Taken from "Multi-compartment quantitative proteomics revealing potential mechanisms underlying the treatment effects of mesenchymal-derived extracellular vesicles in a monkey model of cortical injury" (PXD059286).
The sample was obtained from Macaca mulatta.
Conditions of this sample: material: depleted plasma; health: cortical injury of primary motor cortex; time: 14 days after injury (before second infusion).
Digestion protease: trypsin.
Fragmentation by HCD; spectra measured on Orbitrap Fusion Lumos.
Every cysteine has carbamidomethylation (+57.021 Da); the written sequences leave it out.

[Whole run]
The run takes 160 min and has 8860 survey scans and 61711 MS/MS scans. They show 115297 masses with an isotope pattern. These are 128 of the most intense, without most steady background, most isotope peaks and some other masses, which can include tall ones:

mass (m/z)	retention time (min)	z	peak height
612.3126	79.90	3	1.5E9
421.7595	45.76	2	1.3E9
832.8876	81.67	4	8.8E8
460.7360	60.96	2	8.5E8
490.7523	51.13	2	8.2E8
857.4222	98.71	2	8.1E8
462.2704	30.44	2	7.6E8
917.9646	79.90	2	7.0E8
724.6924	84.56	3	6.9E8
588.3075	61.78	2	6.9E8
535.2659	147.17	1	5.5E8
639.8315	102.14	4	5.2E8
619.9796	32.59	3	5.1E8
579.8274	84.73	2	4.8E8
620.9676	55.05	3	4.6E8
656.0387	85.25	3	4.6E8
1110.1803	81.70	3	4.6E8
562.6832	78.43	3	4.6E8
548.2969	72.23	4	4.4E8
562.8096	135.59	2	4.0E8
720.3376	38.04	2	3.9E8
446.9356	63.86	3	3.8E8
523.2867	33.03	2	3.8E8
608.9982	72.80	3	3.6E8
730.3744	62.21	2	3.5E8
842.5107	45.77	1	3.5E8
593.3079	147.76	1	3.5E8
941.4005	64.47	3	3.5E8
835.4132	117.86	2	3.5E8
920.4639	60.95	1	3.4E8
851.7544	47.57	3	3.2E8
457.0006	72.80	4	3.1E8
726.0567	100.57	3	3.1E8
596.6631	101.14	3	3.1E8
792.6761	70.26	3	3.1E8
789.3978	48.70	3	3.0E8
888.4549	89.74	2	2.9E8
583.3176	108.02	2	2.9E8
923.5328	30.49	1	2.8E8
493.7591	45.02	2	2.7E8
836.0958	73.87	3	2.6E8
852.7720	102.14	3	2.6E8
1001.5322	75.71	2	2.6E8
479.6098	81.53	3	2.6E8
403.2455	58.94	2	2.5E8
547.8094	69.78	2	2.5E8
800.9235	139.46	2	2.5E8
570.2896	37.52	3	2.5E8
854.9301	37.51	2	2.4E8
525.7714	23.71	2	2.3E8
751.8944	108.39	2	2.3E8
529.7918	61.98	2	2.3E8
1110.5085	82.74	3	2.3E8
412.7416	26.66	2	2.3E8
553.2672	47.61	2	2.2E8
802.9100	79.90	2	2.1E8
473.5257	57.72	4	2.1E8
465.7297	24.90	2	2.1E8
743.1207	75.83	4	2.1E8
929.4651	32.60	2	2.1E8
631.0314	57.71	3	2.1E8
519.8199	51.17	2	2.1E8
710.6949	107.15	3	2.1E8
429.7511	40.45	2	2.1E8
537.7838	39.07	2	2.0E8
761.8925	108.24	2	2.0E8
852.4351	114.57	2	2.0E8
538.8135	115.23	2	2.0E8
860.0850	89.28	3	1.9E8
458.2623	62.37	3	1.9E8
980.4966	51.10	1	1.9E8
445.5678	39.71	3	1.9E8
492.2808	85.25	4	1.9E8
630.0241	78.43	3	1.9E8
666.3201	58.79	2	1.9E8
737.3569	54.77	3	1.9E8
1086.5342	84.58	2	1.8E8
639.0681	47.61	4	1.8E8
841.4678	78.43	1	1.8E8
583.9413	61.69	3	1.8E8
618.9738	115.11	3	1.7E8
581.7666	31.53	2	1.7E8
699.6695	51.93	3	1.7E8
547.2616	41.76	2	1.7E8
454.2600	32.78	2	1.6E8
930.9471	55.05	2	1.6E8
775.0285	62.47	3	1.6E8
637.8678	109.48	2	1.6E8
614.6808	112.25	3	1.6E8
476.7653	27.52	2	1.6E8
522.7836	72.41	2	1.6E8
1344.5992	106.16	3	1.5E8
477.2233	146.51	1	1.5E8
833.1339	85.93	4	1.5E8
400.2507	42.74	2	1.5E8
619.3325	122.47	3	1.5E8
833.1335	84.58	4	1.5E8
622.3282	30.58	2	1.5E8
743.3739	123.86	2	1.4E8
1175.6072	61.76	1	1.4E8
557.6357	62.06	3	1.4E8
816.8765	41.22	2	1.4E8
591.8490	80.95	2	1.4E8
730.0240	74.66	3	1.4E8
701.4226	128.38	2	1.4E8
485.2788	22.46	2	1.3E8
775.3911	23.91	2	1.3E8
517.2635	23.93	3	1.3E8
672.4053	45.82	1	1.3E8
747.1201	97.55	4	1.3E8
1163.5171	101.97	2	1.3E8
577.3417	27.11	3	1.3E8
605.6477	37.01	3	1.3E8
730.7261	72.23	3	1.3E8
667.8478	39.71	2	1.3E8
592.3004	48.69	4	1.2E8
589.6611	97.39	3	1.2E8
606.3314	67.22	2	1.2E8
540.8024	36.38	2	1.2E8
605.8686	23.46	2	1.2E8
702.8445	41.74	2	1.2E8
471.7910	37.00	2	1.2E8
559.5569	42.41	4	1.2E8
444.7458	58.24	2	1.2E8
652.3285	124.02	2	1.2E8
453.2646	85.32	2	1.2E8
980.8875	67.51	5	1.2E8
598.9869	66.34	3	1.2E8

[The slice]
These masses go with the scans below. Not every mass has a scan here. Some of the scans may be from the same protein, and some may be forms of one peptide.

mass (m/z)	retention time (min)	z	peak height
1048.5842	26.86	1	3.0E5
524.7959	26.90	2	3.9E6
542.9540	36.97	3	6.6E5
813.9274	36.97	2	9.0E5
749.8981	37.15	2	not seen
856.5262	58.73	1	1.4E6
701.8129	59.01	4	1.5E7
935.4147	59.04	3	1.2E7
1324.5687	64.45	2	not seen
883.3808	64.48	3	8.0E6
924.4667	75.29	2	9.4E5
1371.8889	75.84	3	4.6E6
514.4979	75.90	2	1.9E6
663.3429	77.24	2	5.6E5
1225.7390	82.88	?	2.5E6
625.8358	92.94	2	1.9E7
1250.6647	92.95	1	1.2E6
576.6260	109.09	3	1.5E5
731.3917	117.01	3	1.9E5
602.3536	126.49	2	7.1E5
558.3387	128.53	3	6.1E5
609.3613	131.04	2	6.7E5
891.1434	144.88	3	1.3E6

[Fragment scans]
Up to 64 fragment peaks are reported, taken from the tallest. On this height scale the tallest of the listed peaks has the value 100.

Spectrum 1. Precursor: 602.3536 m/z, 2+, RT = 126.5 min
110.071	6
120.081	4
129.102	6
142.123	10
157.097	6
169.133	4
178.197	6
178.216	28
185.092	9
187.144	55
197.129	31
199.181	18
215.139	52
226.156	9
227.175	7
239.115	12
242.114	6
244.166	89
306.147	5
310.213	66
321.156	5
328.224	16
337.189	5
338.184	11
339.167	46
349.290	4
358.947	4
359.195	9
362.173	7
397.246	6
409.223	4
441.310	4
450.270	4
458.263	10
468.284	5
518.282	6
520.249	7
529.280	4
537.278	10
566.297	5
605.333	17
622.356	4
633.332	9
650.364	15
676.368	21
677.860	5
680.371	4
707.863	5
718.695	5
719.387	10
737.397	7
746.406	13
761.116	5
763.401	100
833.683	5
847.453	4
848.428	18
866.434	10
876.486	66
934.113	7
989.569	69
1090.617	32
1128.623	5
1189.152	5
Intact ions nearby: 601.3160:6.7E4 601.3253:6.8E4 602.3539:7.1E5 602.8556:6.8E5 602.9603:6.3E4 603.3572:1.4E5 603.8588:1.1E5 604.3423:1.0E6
Assignment: ITLLSAFVDPK
Estimated probability: 0.99
Source protein: Serpin family A member 3 (SERPINA3, F6SL92)
Fragment ions:
immonium F: 120.08
y1-H2O: 129.10
a2: 187.14
b2-H2O: 197.13
LL-CO internal: 199.18
b2: 215.14
y2-H2O: 226.16
LL internal: 227.18
y2: 244.17
SAF internal: 306.15
b3-H2O: 310.21
b3: 328.22
y3: 359.20
FVD internal: 362.17
b4: 441.31
y4: 458.26
y5: 605.33
y6: 676.37
y7: 763.40
y8: 876.49
y9: 989.57
y10: 1090.62

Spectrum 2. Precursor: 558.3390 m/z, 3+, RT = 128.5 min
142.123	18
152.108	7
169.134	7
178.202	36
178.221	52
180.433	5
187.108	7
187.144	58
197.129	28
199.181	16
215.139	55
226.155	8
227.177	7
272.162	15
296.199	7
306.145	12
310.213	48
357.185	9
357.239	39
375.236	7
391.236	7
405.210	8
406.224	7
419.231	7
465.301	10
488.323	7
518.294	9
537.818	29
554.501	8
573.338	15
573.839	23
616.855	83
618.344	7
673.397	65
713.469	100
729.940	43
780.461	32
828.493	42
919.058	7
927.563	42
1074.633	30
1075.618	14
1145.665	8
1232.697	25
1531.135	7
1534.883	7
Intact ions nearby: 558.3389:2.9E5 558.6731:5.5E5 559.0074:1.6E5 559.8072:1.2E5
Against scan 1, the neutral mass is about 469.30 Da heavier. The peaks in common include scan 1's b2. Shifted by that mass: that scan's y2 to 713.47 (y6 here), y3 to 828.49 (y7 here), y4 to 927.56 (y8 here), y5 to 1074.63 (y9 here), y6 to 1145.67 (y10 here).
Assignment: ITLLSAFVDPKITVR
Estimated probability: 0.99
Source protein: Serpin family A member 3 (SERPINA3, F6SL92)
Fragment ions:
a2: 187.14
b2-H2O: 197.13
LL-CO internal: 199.18
b2: 215.14
PK internal: 226.16
LL internal: 227.18
LSA internal: 272.16
SAF internal: 306.15
b3-H2O: 310.21
y6^2+: 357.24
y3: 375.24
LSAF internal: 419.23
y4: 488.32
y9^2+: 537.82
y10^2+: 573.34
y11^2+: 616.86
y12^2+: 673.40
y6: 713.47
y13^2+: 729.94
y14^2+: 780.46
y7: 828.49
y8: 927.56
y9: 1074.63
y10: 1145.67
y11: 1232.70

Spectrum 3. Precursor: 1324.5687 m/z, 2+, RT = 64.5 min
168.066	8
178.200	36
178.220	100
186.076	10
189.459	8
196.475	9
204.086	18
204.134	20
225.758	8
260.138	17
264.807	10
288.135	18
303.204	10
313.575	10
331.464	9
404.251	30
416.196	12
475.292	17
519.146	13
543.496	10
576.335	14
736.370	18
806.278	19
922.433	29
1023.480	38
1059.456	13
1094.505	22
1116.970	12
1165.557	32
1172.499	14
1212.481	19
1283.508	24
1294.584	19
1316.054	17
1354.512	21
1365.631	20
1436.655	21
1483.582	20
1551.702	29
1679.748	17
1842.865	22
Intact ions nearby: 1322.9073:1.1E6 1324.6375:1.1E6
Assignment: TWQDCDYKDAAEAATGECTATVGK
Estimated probability: 0.99
Source protein: Cystatin kininogen-type domain-containing protein (KNG1, G7MK69)
Fragment ions:
y2: 204.13
a2: 260.14
b2: 288.14
y3: 303.20
y4: 404.25
b3: 416.20
y5: 475.29
y6: 576.34
y7: 736.37
b6: 806.28
y9: 922.43
y10: 1023.48
y20^2+: 1059.46
y11: 1094.51
y21^2+: 1116.97
y12: 1165.56
y22-NH3^2+: 1172.50
b9: 1212.48
b10: 1283.51
y13: 1294.58
prec-NH3^2+: 1316.05
b11: 1354.51
y14: 1365.63
y15: 1436.66
b12: 1483.58
y16: 1551.70
y18: 1842.87

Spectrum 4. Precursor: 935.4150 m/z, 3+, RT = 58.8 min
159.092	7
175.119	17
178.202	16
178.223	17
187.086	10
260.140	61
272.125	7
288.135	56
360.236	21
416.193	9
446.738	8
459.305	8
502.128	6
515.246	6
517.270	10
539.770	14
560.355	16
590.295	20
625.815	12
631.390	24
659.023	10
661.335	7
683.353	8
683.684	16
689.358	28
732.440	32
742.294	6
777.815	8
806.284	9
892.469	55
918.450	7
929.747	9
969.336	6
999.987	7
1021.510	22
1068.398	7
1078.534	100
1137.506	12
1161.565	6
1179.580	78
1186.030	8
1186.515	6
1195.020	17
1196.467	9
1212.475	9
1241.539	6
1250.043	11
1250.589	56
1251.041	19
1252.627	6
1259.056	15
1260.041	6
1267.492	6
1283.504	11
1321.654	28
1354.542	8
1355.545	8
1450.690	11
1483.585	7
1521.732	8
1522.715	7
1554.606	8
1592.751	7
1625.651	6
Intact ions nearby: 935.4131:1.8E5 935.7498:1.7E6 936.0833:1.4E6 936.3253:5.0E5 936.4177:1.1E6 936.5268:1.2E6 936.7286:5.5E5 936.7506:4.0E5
Relative to scan 3, the neutral mass is about 156.10 Da heavier. Shared peaks include scan 3's b2, b3, b6, b9, b10, b11 and b12. Moved by the same mass: scan 3's y2 to 360.24 (y3 here), y3 to 459.31 (y4 here), y4 to 560.36 (y5 here), y5 to 631.39 (y6 here), y6 to 732.44 (y7 here).
Assignment: TWQDCDYKDAAEAATGECTATVGKR
Estimated probability: 0.99
Source protein: Cystatin kininogen-type domain-containing protein (KNG1, G7MK69)
Fragment ions:
immonium W: 159.09
y1: 175.12
a2: 260.14
AAE internal: 272.13
b2: 288.14
y3: 360.24
b3: 416.19
y8^2+: 446.74
y4: 459.31
y10^2+: 539.77
y5: 560.36
y11^2+: 590.30
y12^2+: 625.82
y6: 631.39
y13^2+: 661.34
y7: 732.44
b12^2+: 742.29
b13^2+: 777.82
b6: 806.28
y8: 892.47
y18^2+: 918.45
prec-NH3^3+: 929.75
b7: 969.34
y19^2+: 999.99
y9: 1021.51
y10: 1078.53
y21^2+: 1137.51
y11-H2O: 1161.57
y11: 1179.58
y22-H2O^2+: 1186.03
y22-NH3^2+: 1186.52
y22^2+: 1195.02
b9: 1212.48
y23-H2O^2+: 1250.04
y23^2+: 1259.06
b10: 1283.50
y13: 1321.65
b11: 1354.54
b11 13C: 1355.55
y14: 1450.69
b12: 1483.59
y15: 1521.73
b13: 1554.61
b14: 1625.65

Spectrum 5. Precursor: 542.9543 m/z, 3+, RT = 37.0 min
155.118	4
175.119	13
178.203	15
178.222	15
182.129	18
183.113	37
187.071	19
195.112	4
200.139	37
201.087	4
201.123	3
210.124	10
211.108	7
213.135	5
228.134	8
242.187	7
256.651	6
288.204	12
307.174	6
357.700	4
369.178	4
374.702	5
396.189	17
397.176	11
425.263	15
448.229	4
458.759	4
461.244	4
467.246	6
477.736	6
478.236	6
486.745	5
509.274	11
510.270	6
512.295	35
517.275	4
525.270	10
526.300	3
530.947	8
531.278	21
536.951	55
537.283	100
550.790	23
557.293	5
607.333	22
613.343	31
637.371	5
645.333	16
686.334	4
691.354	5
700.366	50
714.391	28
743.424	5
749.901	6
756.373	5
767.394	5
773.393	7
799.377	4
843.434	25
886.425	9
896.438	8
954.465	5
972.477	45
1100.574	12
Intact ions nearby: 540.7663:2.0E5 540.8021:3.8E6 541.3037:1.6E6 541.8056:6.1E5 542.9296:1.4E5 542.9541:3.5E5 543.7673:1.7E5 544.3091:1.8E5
Assignment: QVGEIKEETTSHLR
Estimated probability: 0.99
Source protein: a variant or close relative of Cystatin kininogen-type domain-containing protein (KNG1, G7MK69)
Fragment ions:
y1: 175.12
GE internal: 187.07
a2: 200.14
b2-H2O: 210.12
b2-NH3: 211.11
y3^2+: 213.14
b2: 228.13
IK internal: 242.19
y4^2+: 256.65
y2: 288.20
y5^2+: 307.17
y6^2+: 357.70
b4-H2O: 396.19
b4-NH3: 397.18
y3: 425.26
b8-H2O^2+: 448.23
y12^3+: 467.25
y8-H2O^2+: 477.74
y8-H2O^2+ 13C: 478.24
y8^2+: 486.75
b5-H2O: 509.27
y4: 512.30
prec-H2O^3+: 536.95
prec-NH3^3+: 537.28
y9^2+: 550.79
y10^2+: 607.33
y5: 613.34
b6-H2O: 637.37
y12-H2O^2+: 691.35
y12^2+: 700.37
y6: 714.39
y13^2+: 749.90
b7-NH3: 767.39
y7: 843.43
b8-NH3: 896.44
y8-H2O: 954.47
y8: 972.48
y9: 1100.57

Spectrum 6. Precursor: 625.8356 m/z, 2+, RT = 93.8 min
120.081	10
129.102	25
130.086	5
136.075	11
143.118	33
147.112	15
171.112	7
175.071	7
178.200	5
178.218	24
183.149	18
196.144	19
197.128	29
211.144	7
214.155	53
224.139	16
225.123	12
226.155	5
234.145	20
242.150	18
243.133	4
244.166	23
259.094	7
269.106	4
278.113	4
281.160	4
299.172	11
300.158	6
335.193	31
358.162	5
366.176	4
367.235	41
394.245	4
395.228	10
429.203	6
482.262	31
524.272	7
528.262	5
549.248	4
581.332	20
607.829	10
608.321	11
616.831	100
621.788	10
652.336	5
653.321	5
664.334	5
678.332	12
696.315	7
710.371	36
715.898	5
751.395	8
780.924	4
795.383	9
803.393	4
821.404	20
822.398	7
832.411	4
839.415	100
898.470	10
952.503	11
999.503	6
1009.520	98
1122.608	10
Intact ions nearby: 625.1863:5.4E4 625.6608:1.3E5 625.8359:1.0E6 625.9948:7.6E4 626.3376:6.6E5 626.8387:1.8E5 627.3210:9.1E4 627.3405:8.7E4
Assignment: QLGIEEVFTSK
Estimated probability: 0.99
Source protein: Serpin family A member 3 (SERPINA3, F6SL92)
Fragment ions:
immonium F: 120.08
y1-H2O: 129.10
y1-NH3: 130.09
LG-CO internal: 143.12
y1: 147.11
LG internal: 171.11
a2: 214.16
b2-H2O: 224.14
b2-NH3: 225.12
y2: 234.15
b2: 242.15
IE internal: 243.13
EE internal: 259.09
b3-H2O: 281.16
b3: 299.17
GIE internal: 300.16
y3: 335.19
EEV internal: 358.16
b4-H2O: 394.25
b4-NH3: 395.23
y4: 482.26
b5-NH3: 524.27
y5: 581.33
prec-H2O^2+: 616.83
b6-H2O: 652.34
b6-NH3: 653.32
y6: 710.37
b7-H2O: 751.40
y7-H2O: 821.40
y7-NH3: 822.40
y7: 839.42
b8-H2O: 898.47
y8: 952.50
y9: 1009.52
y10: 1122.61

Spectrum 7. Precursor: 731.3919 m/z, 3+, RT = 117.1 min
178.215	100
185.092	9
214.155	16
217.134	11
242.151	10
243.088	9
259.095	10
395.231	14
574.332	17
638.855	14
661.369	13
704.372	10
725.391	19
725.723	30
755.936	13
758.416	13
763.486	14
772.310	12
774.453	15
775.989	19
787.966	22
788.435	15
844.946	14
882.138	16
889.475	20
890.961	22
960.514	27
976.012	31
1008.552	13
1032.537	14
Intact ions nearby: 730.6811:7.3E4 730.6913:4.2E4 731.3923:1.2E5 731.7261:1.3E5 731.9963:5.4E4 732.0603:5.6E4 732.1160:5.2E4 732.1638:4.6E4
Assignment: QLGIEEVFTSKADLSGITGAR
Estimated probability: 0.90
Source protein: Serpin family A member 3 (SERPINA3, F6SL92)
Fragment ions:
a2: 214.16
b2: 242.15
EE internal: 259.10
b4-NH3: 395.23
y6: 574.33
y13^2+: 638.86
y7: 661.37
prec-H2O^3+: 725.39
prec-NH3^3+: 725.72
y8: 774.45
y9: 889.48
y17^2+: 890.96
y10: 960.51
y19^2+: 976.01

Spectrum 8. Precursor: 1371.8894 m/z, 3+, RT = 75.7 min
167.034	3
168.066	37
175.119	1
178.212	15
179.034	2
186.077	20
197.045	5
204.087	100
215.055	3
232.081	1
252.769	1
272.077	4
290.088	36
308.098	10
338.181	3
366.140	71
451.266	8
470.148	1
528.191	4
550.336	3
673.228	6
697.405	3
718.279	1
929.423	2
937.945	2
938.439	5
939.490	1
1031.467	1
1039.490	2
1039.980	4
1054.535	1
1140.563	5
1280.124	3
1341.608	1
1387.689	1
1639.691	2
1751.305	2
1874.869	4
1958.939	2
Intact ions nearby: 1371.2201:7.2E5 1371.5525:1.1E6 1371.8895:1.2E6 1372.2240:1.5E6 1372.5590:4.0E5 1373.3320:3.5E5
Assignment: YNSQN[Glycan:HexNAc4Hex5NeuGc2]QSNNQFVLYR picked at isotope +2
Estimated probability: 0.90
Source protein: Cystatin kininogen-type domain-containing protein (KNG1, G7MK69)
Fragment ions:
oxonium HexNAc-2H2O: 168.07
y1: 175.12
oxonium HexNAc-H2O: 186.08
oxonium HexNAc: 204.09
oxonium NeuGc-H2O: 290.09
oxonium NeuGc: 308.10
y2: 338.18
oxonium HexHexNAc: 366.14
y3: 451.27
oxonium Hex2HexNAc: 528.19
y4: 550.34
y5: 697.41
b6-NH3: 718.28
Y0^2+: 937.95
Y0^2+ 13C: 938.44
y7: 939.49
Y1^2+: 1039.49
y9: 1140.56
Y0: 1874.87

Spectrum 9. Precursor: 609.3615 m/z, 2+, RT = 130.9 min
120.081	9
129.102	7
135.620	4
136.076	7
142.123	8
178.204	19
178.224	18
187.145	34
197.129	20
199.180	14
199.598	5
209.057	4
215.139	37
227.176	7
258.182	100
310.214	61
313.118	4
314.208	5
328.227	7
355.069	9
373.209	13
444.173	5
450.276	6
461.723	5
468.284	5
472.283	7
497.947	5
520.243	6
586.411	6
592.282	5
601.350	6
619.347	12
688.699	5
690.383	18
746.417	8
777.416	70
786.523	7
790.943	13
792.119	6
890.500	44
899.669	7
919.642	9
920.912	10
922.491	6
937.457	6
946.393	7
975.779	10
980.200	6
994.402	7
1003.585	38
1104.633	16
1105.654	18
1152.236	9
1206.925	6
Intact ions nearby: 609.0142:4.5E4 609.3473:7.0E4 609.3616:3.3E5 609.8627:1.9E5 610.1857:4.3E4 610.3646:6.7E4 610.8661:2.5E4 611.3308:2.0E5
Assignment: unassigned

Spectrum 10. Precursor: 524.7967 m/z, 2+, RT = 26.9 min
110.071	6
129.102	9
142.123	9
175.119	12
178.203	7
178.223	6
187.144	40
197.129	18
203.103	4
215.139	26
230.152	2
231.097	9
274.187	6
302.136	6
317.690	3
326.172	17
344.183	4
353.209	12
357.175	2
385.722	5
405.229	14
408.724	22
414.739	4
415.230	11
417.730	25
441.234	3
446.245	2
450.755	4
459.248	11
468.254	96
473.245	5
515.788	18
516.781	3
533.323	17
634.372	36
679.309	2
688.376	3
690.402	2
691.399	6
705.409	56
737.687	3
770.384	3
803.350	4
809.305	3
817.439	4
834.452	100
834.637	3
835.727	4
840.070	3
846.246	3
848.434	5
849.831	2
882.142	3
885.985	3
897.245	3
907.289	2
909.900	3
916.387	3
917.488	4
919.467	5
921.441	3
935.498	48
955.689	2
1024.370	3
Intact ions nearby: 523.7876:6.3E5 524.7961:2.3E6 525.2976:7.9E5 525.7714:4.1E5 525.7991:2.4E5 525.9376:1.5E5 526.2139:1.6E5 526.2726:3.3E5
Assignment: ITEATKMVR
Estimated probability: 0.99
Source protein: Cystatin kininogen-type domain-containing protein (KNG1, G7MK69)
Fragment ions:
y1: 175.12
a2: 187.14
b2-H2O: 197.13
TE-CO internal: 203.10
b2: 215.14
TK internal: 230.15
TE internal: 231.10
y2: 274.19
TEA internal: 302.14
y5^2+: 317.69
b3-H2O: 326.17
b3: 344.18
y6^2+: 353.21
y3: 405.23
y7-H2O^2+: 408.72
y7^2+: 417.73
y8-H2O^2+: 459.25
y8^2+: 468.25
prec-H2O^2+: 515.79
y4: 533.32
y5: 634.37
y6-NH3: 688.38
y6: 705.41
y7: 834.45
y8-H2O: 917.49
y8: 935.50

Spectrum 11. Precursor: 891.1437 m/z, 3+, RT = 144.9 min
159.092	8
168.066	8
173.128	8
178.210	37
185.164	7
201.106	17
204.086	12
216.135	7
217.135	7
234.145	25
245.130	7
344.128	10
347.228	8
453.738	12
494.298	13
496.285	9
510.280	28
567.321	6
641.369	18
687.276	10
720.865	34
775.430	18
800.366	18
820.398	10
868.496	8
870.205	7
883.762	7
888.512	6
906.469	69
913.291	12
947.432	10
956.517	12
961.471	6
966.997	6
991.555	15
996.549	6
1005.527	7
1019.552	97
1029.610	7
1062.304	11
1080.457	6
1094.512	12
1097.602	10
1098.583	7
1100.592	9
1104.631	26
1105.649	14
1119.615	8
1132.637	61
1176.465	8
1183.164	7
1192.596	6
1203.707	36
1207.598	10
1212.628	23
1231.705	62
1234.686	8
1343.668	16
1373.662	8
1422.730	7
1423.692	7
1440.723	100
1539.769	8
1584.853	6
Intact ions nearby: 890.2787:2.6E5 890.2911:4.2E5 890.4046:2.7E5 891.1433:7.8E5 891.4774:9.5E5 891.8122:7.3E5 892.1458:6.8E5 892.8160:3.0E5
Assignment: FNRPFLMIIVPMDTQNIFFISK
Estimated probability: 0.99
Source protein: Serpin family A member 3 (SERPINA3, F6SL92)
Fragment ions:
y2-H2O: 216.14
PF-CO internal: 217.14
y2: 234.15
PF internal: 245.13
PMD internal: 344.13
y3: 347.23
b7^2+: 453.74
y4: 494.30
b8^2+: 510.28
y5: 641.37
PMDTQN internal: 687.28
y12^2+: 720.87
b6: 775.43
y7: 868.50
b7: 906.47
a8: 991.56
y8: 996.55
b8: 1019.55
y9: 1097.60
b9: 1132.64
a10: 1203.71
y10: 1212.63
b10: 1231.71
y11: 1343.67
y12-NH3: 1423.69
y12: 1440.72

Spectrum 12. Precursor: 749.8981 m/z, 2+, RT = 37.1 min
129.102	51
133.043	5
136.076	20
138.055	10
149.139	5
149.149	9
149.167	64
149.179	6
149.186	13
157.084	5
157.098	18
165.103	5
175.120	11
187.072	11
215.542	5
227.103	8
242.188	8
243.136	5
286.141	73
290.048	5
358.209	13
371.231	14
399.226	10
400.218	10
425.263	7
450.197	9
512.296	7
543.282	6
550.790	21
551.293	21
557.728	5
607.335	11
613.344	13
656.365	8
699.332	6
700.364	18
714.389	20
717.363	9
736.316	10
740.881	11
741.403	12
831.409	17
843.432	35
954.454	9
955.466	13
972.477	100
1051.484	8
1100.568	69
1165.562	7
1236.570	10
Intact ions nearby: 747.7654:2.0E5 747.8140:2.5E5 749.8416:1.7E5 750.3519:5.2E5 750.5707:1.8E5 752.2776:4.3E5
Relative to scan 5, this peptide measures about 128.06 Da lighter. Recurring here: that scan's y5, y6, y7, y8, y9, y9^2+, y10^2+ and y12^2+.
Assignment: VGEIKEETTSHLR
Estimated probability: 0.99
Source protein: a variant or close relative of Cystatin kininogen-type domain-containing protein (KNG1, G7MK69)
Fragment ions:
a2: 129.10
b2: 157.10
y1: 175.12
GE internal: 187.07
IK internal: 242.19
EI internal: 243.14
b3: 286.14
a4: 371.23
b4: 399.23
y3: 425.26
y4: 512.30
y9^2+: 550.79
y9^2+ 13C: 551.29
y10^2+: 607.34
y5: 613.34
b6: 656.37
y12^2+: 700.36
y6: 714.39
y7: 843.43
y8: 972.48
y9: 1100.57

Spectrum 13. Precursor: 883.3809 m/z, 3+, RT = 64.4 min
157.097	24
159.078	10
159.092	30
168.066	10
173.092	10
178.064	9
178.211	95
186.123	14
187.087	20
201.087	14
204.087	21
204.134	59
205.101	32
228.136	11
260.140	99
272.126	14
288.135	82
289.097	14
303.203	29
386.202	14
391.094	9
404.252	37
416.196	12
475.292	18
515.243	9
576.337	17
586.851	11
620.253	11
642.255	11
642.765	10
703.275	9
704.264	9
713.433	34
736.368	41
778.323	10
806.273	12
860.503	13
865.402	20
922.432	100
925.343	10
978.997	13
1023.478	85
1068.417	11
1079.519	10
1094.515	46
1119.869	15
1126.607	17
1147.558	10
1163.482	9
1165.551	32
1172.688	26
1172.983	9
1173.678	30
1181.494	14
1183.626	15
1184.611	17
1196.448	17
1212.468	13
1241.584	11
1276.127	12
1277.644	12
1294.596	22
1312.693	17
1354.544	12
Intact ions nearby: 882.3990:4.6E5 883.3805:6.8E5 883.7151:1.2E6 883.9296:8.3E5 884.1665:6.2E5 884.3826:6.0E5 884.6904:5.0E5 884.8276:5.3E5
The same neutral mass as scan 3, in a different charge state and at about the same time. Recurring here: scan 3's y5, y6, y7, y9, y10, y11, y12 and y13.
Assignment: TWQDCDYKDAAEAATGECTATVGK
Estimated probability: 0.99
Source protein: Cystatin kininogen-type domain-containing protein (KNG1, G7MK69)
Fragment ions:
VG internal: 157.10
TG internal: 159.08
immonium W: 159.09
AT internal: 173.09
y2-H2O: 186.12
AE internal: 201.09
y2: 204.13
a2: 260.14
AAE internal: 272.13
b2: 288.14
y3: 303.20
KDAA internal: 386.20
DCD internal: 391.09
y4: 404.25
b3: 416.20
y5: 475.29
y6: 576.34
b10^2+: 642.26
y7: 736.37
b6: 806.27
y8: 865.40
y9: 922.43
y10: 1023.48
y11: 1094.52
y12: 1165.55
b9: 1212.47
y13: 1294.60
b11: 1354.54

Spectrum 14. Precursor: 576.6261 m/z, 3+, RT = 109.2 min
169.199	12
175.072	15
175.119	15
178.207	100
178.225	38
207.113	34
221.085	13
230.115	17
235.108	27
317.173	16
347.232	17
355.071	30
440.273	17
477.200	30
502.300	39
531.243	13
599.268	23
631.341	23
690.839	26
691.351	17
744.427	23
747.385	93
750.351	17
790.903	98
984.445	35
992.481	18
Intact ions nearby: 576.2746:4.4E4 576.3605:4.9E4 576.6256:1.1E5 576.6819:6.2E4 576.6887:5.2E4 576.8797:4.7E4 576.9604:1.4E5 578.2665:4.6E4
Assignment: FSLSRDYDLEDVLR
Estimated probability: 0.99
Source protein: Serpin family A member 3 (SERPINA3, F6SL92)
Fragment ions:
y1: 175.12
a2: 207.11
b2: 235.11
y4: 502.30
y5: 631.34
y11^2+: 690.84
y6: 744.43
y12^2+: 747.39
y13^2+: 790.90
b8: 984.45

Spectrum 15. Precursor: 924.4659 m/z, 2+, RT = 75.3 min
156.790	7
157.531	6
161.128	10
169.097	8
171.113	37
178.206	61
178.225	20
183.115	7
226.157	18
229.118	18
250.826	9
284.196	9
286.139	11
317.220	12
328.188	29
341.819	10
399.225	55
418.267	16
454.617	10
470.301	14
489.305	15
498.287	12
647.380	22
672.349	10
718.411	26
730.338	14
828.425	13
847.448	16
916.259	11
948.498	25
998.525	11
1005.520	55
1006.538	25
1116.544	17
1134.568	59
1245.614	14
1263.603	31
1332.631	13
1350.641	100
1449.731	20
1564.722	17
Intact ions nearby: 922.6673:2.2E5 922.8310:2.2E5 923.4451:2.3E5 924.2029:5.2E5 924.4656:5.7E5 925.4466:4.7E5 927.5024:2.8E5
Assignment: none found

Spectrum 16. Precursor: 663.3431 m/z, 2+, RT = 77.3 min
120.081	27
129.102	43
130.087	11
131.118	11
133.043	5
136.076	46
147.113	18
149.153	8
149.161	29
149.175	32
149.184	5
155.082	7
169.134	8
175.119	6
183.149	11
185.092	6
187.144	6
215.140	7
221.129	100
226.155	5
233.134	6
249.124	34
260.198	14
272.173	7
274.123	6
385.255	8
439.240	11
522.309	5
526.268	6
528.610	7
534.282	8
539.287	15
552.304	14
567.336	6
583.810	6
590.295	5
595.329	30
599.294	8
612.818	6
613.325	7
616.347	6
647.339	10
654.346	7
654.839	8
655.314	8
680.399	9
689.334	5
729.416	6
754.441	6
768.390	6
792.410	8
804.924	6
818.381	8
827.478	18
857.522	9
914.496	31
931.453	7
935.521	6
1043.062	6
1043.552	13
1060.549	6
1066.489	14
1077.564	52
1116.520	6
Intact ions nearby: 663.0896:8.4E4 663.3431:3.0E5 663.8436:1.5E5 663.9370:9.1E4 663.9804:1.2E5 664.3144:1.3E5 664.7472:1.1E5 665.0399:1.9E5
Assignment: TFYSFKYEIK
Estimated probability: 0.99
Source protein: Cystatin kininogen-type domain-containing protein (KNG1, G7MK69)
Fragment ions:
immonium F: 120.08
y1-H2O: 129.10
y1-NH3: 130.09
immonium Y: 136.08
y1: 147.11
a2: 221.13
b2: 249.12
y2: 260.20
YSFK internal: 526.27
y8^2+: 539.29
y4: 552.30
b9^2+: 590.30
y9^2+: 612.82
y9^2+ 13C: 613.33
prec-H2O^2+: 654.35
prec-NH3^2+: 654.84
y5: 680.40
y7: 914.50
y8-NH3: 1060.55
b8: 1066.49
y8: 1077.56

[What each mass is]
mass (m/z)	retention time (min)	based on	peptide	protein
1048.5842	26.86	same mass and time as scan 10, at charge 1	ITEATKMVR	KNG1
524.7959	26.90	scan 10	ITEATKMVR	KNG1
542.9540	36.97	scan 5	QVGEIKEETTSHLR	a variant or close relative of KNG1
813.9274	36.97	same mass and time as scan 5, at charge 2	QVGEIKEETTSHLR	a variant or close relative of KNG1
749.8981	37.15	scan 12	VGEIKEETTSHLR	a variant or close relative of KNG1
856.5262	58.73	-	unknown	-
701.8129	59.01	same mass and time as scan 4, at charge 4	TWQDCDYKDAAEAATGECTATVGKR	KNG1
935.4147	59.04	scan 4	TWQDCDYKDAAEAATGECTATVGKR	KNG1
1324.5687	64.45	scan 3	TWQDCDYKDAAEAATGECTATVGK	KNG1
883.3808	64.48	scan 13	TWQDCDYKDAAEAATGECTATVGK	KNG1
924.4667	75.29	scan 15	unknown	-
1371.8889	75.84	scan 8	YNSQN[Glycan:HexNAc4Hex5NeuGc2]QSNNQFVLYR picked at isotope +2	KNG1
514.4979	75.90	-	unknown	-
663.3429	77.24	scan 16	TFYSFKYEIK	KNG1
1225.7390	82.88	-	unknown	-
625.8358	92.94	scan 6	QLGIEEVFTSK	SERPINA3
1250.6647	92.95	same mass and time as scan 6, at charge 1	QLGIEEVFTSK	SERPINA3
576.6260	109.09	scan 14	FSLSRDYDLEDVLR	SERPINA3
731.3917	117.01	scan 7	QLGIEEVFTSKADLSGITGAR	SERPINA3
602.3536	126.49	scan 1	ITLLSAFVDPK	SERPINA3
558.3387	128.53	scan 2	ITLLSAFVDPKITVR	SERPINA3
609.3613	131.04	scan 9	unknown	-
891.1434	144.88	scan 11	FNRPFLMIIVPMDTQNIFFISK	SERPINA3

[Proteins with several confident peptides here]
- Scans 1, 2, 6, 7, 11 and 14: 6 peptides of Serpin family A member 3 (SERPINA3, F6SL92). These scans cover residues 316-350 and 380-416 of its 423 residues.
- Scans 3, 4, 5, 8, 10, 12, 13 and 16: 7 peptides of Cystatin kininogen-type domain-containing protein (KNG1, G7MK69) or of its close relatives.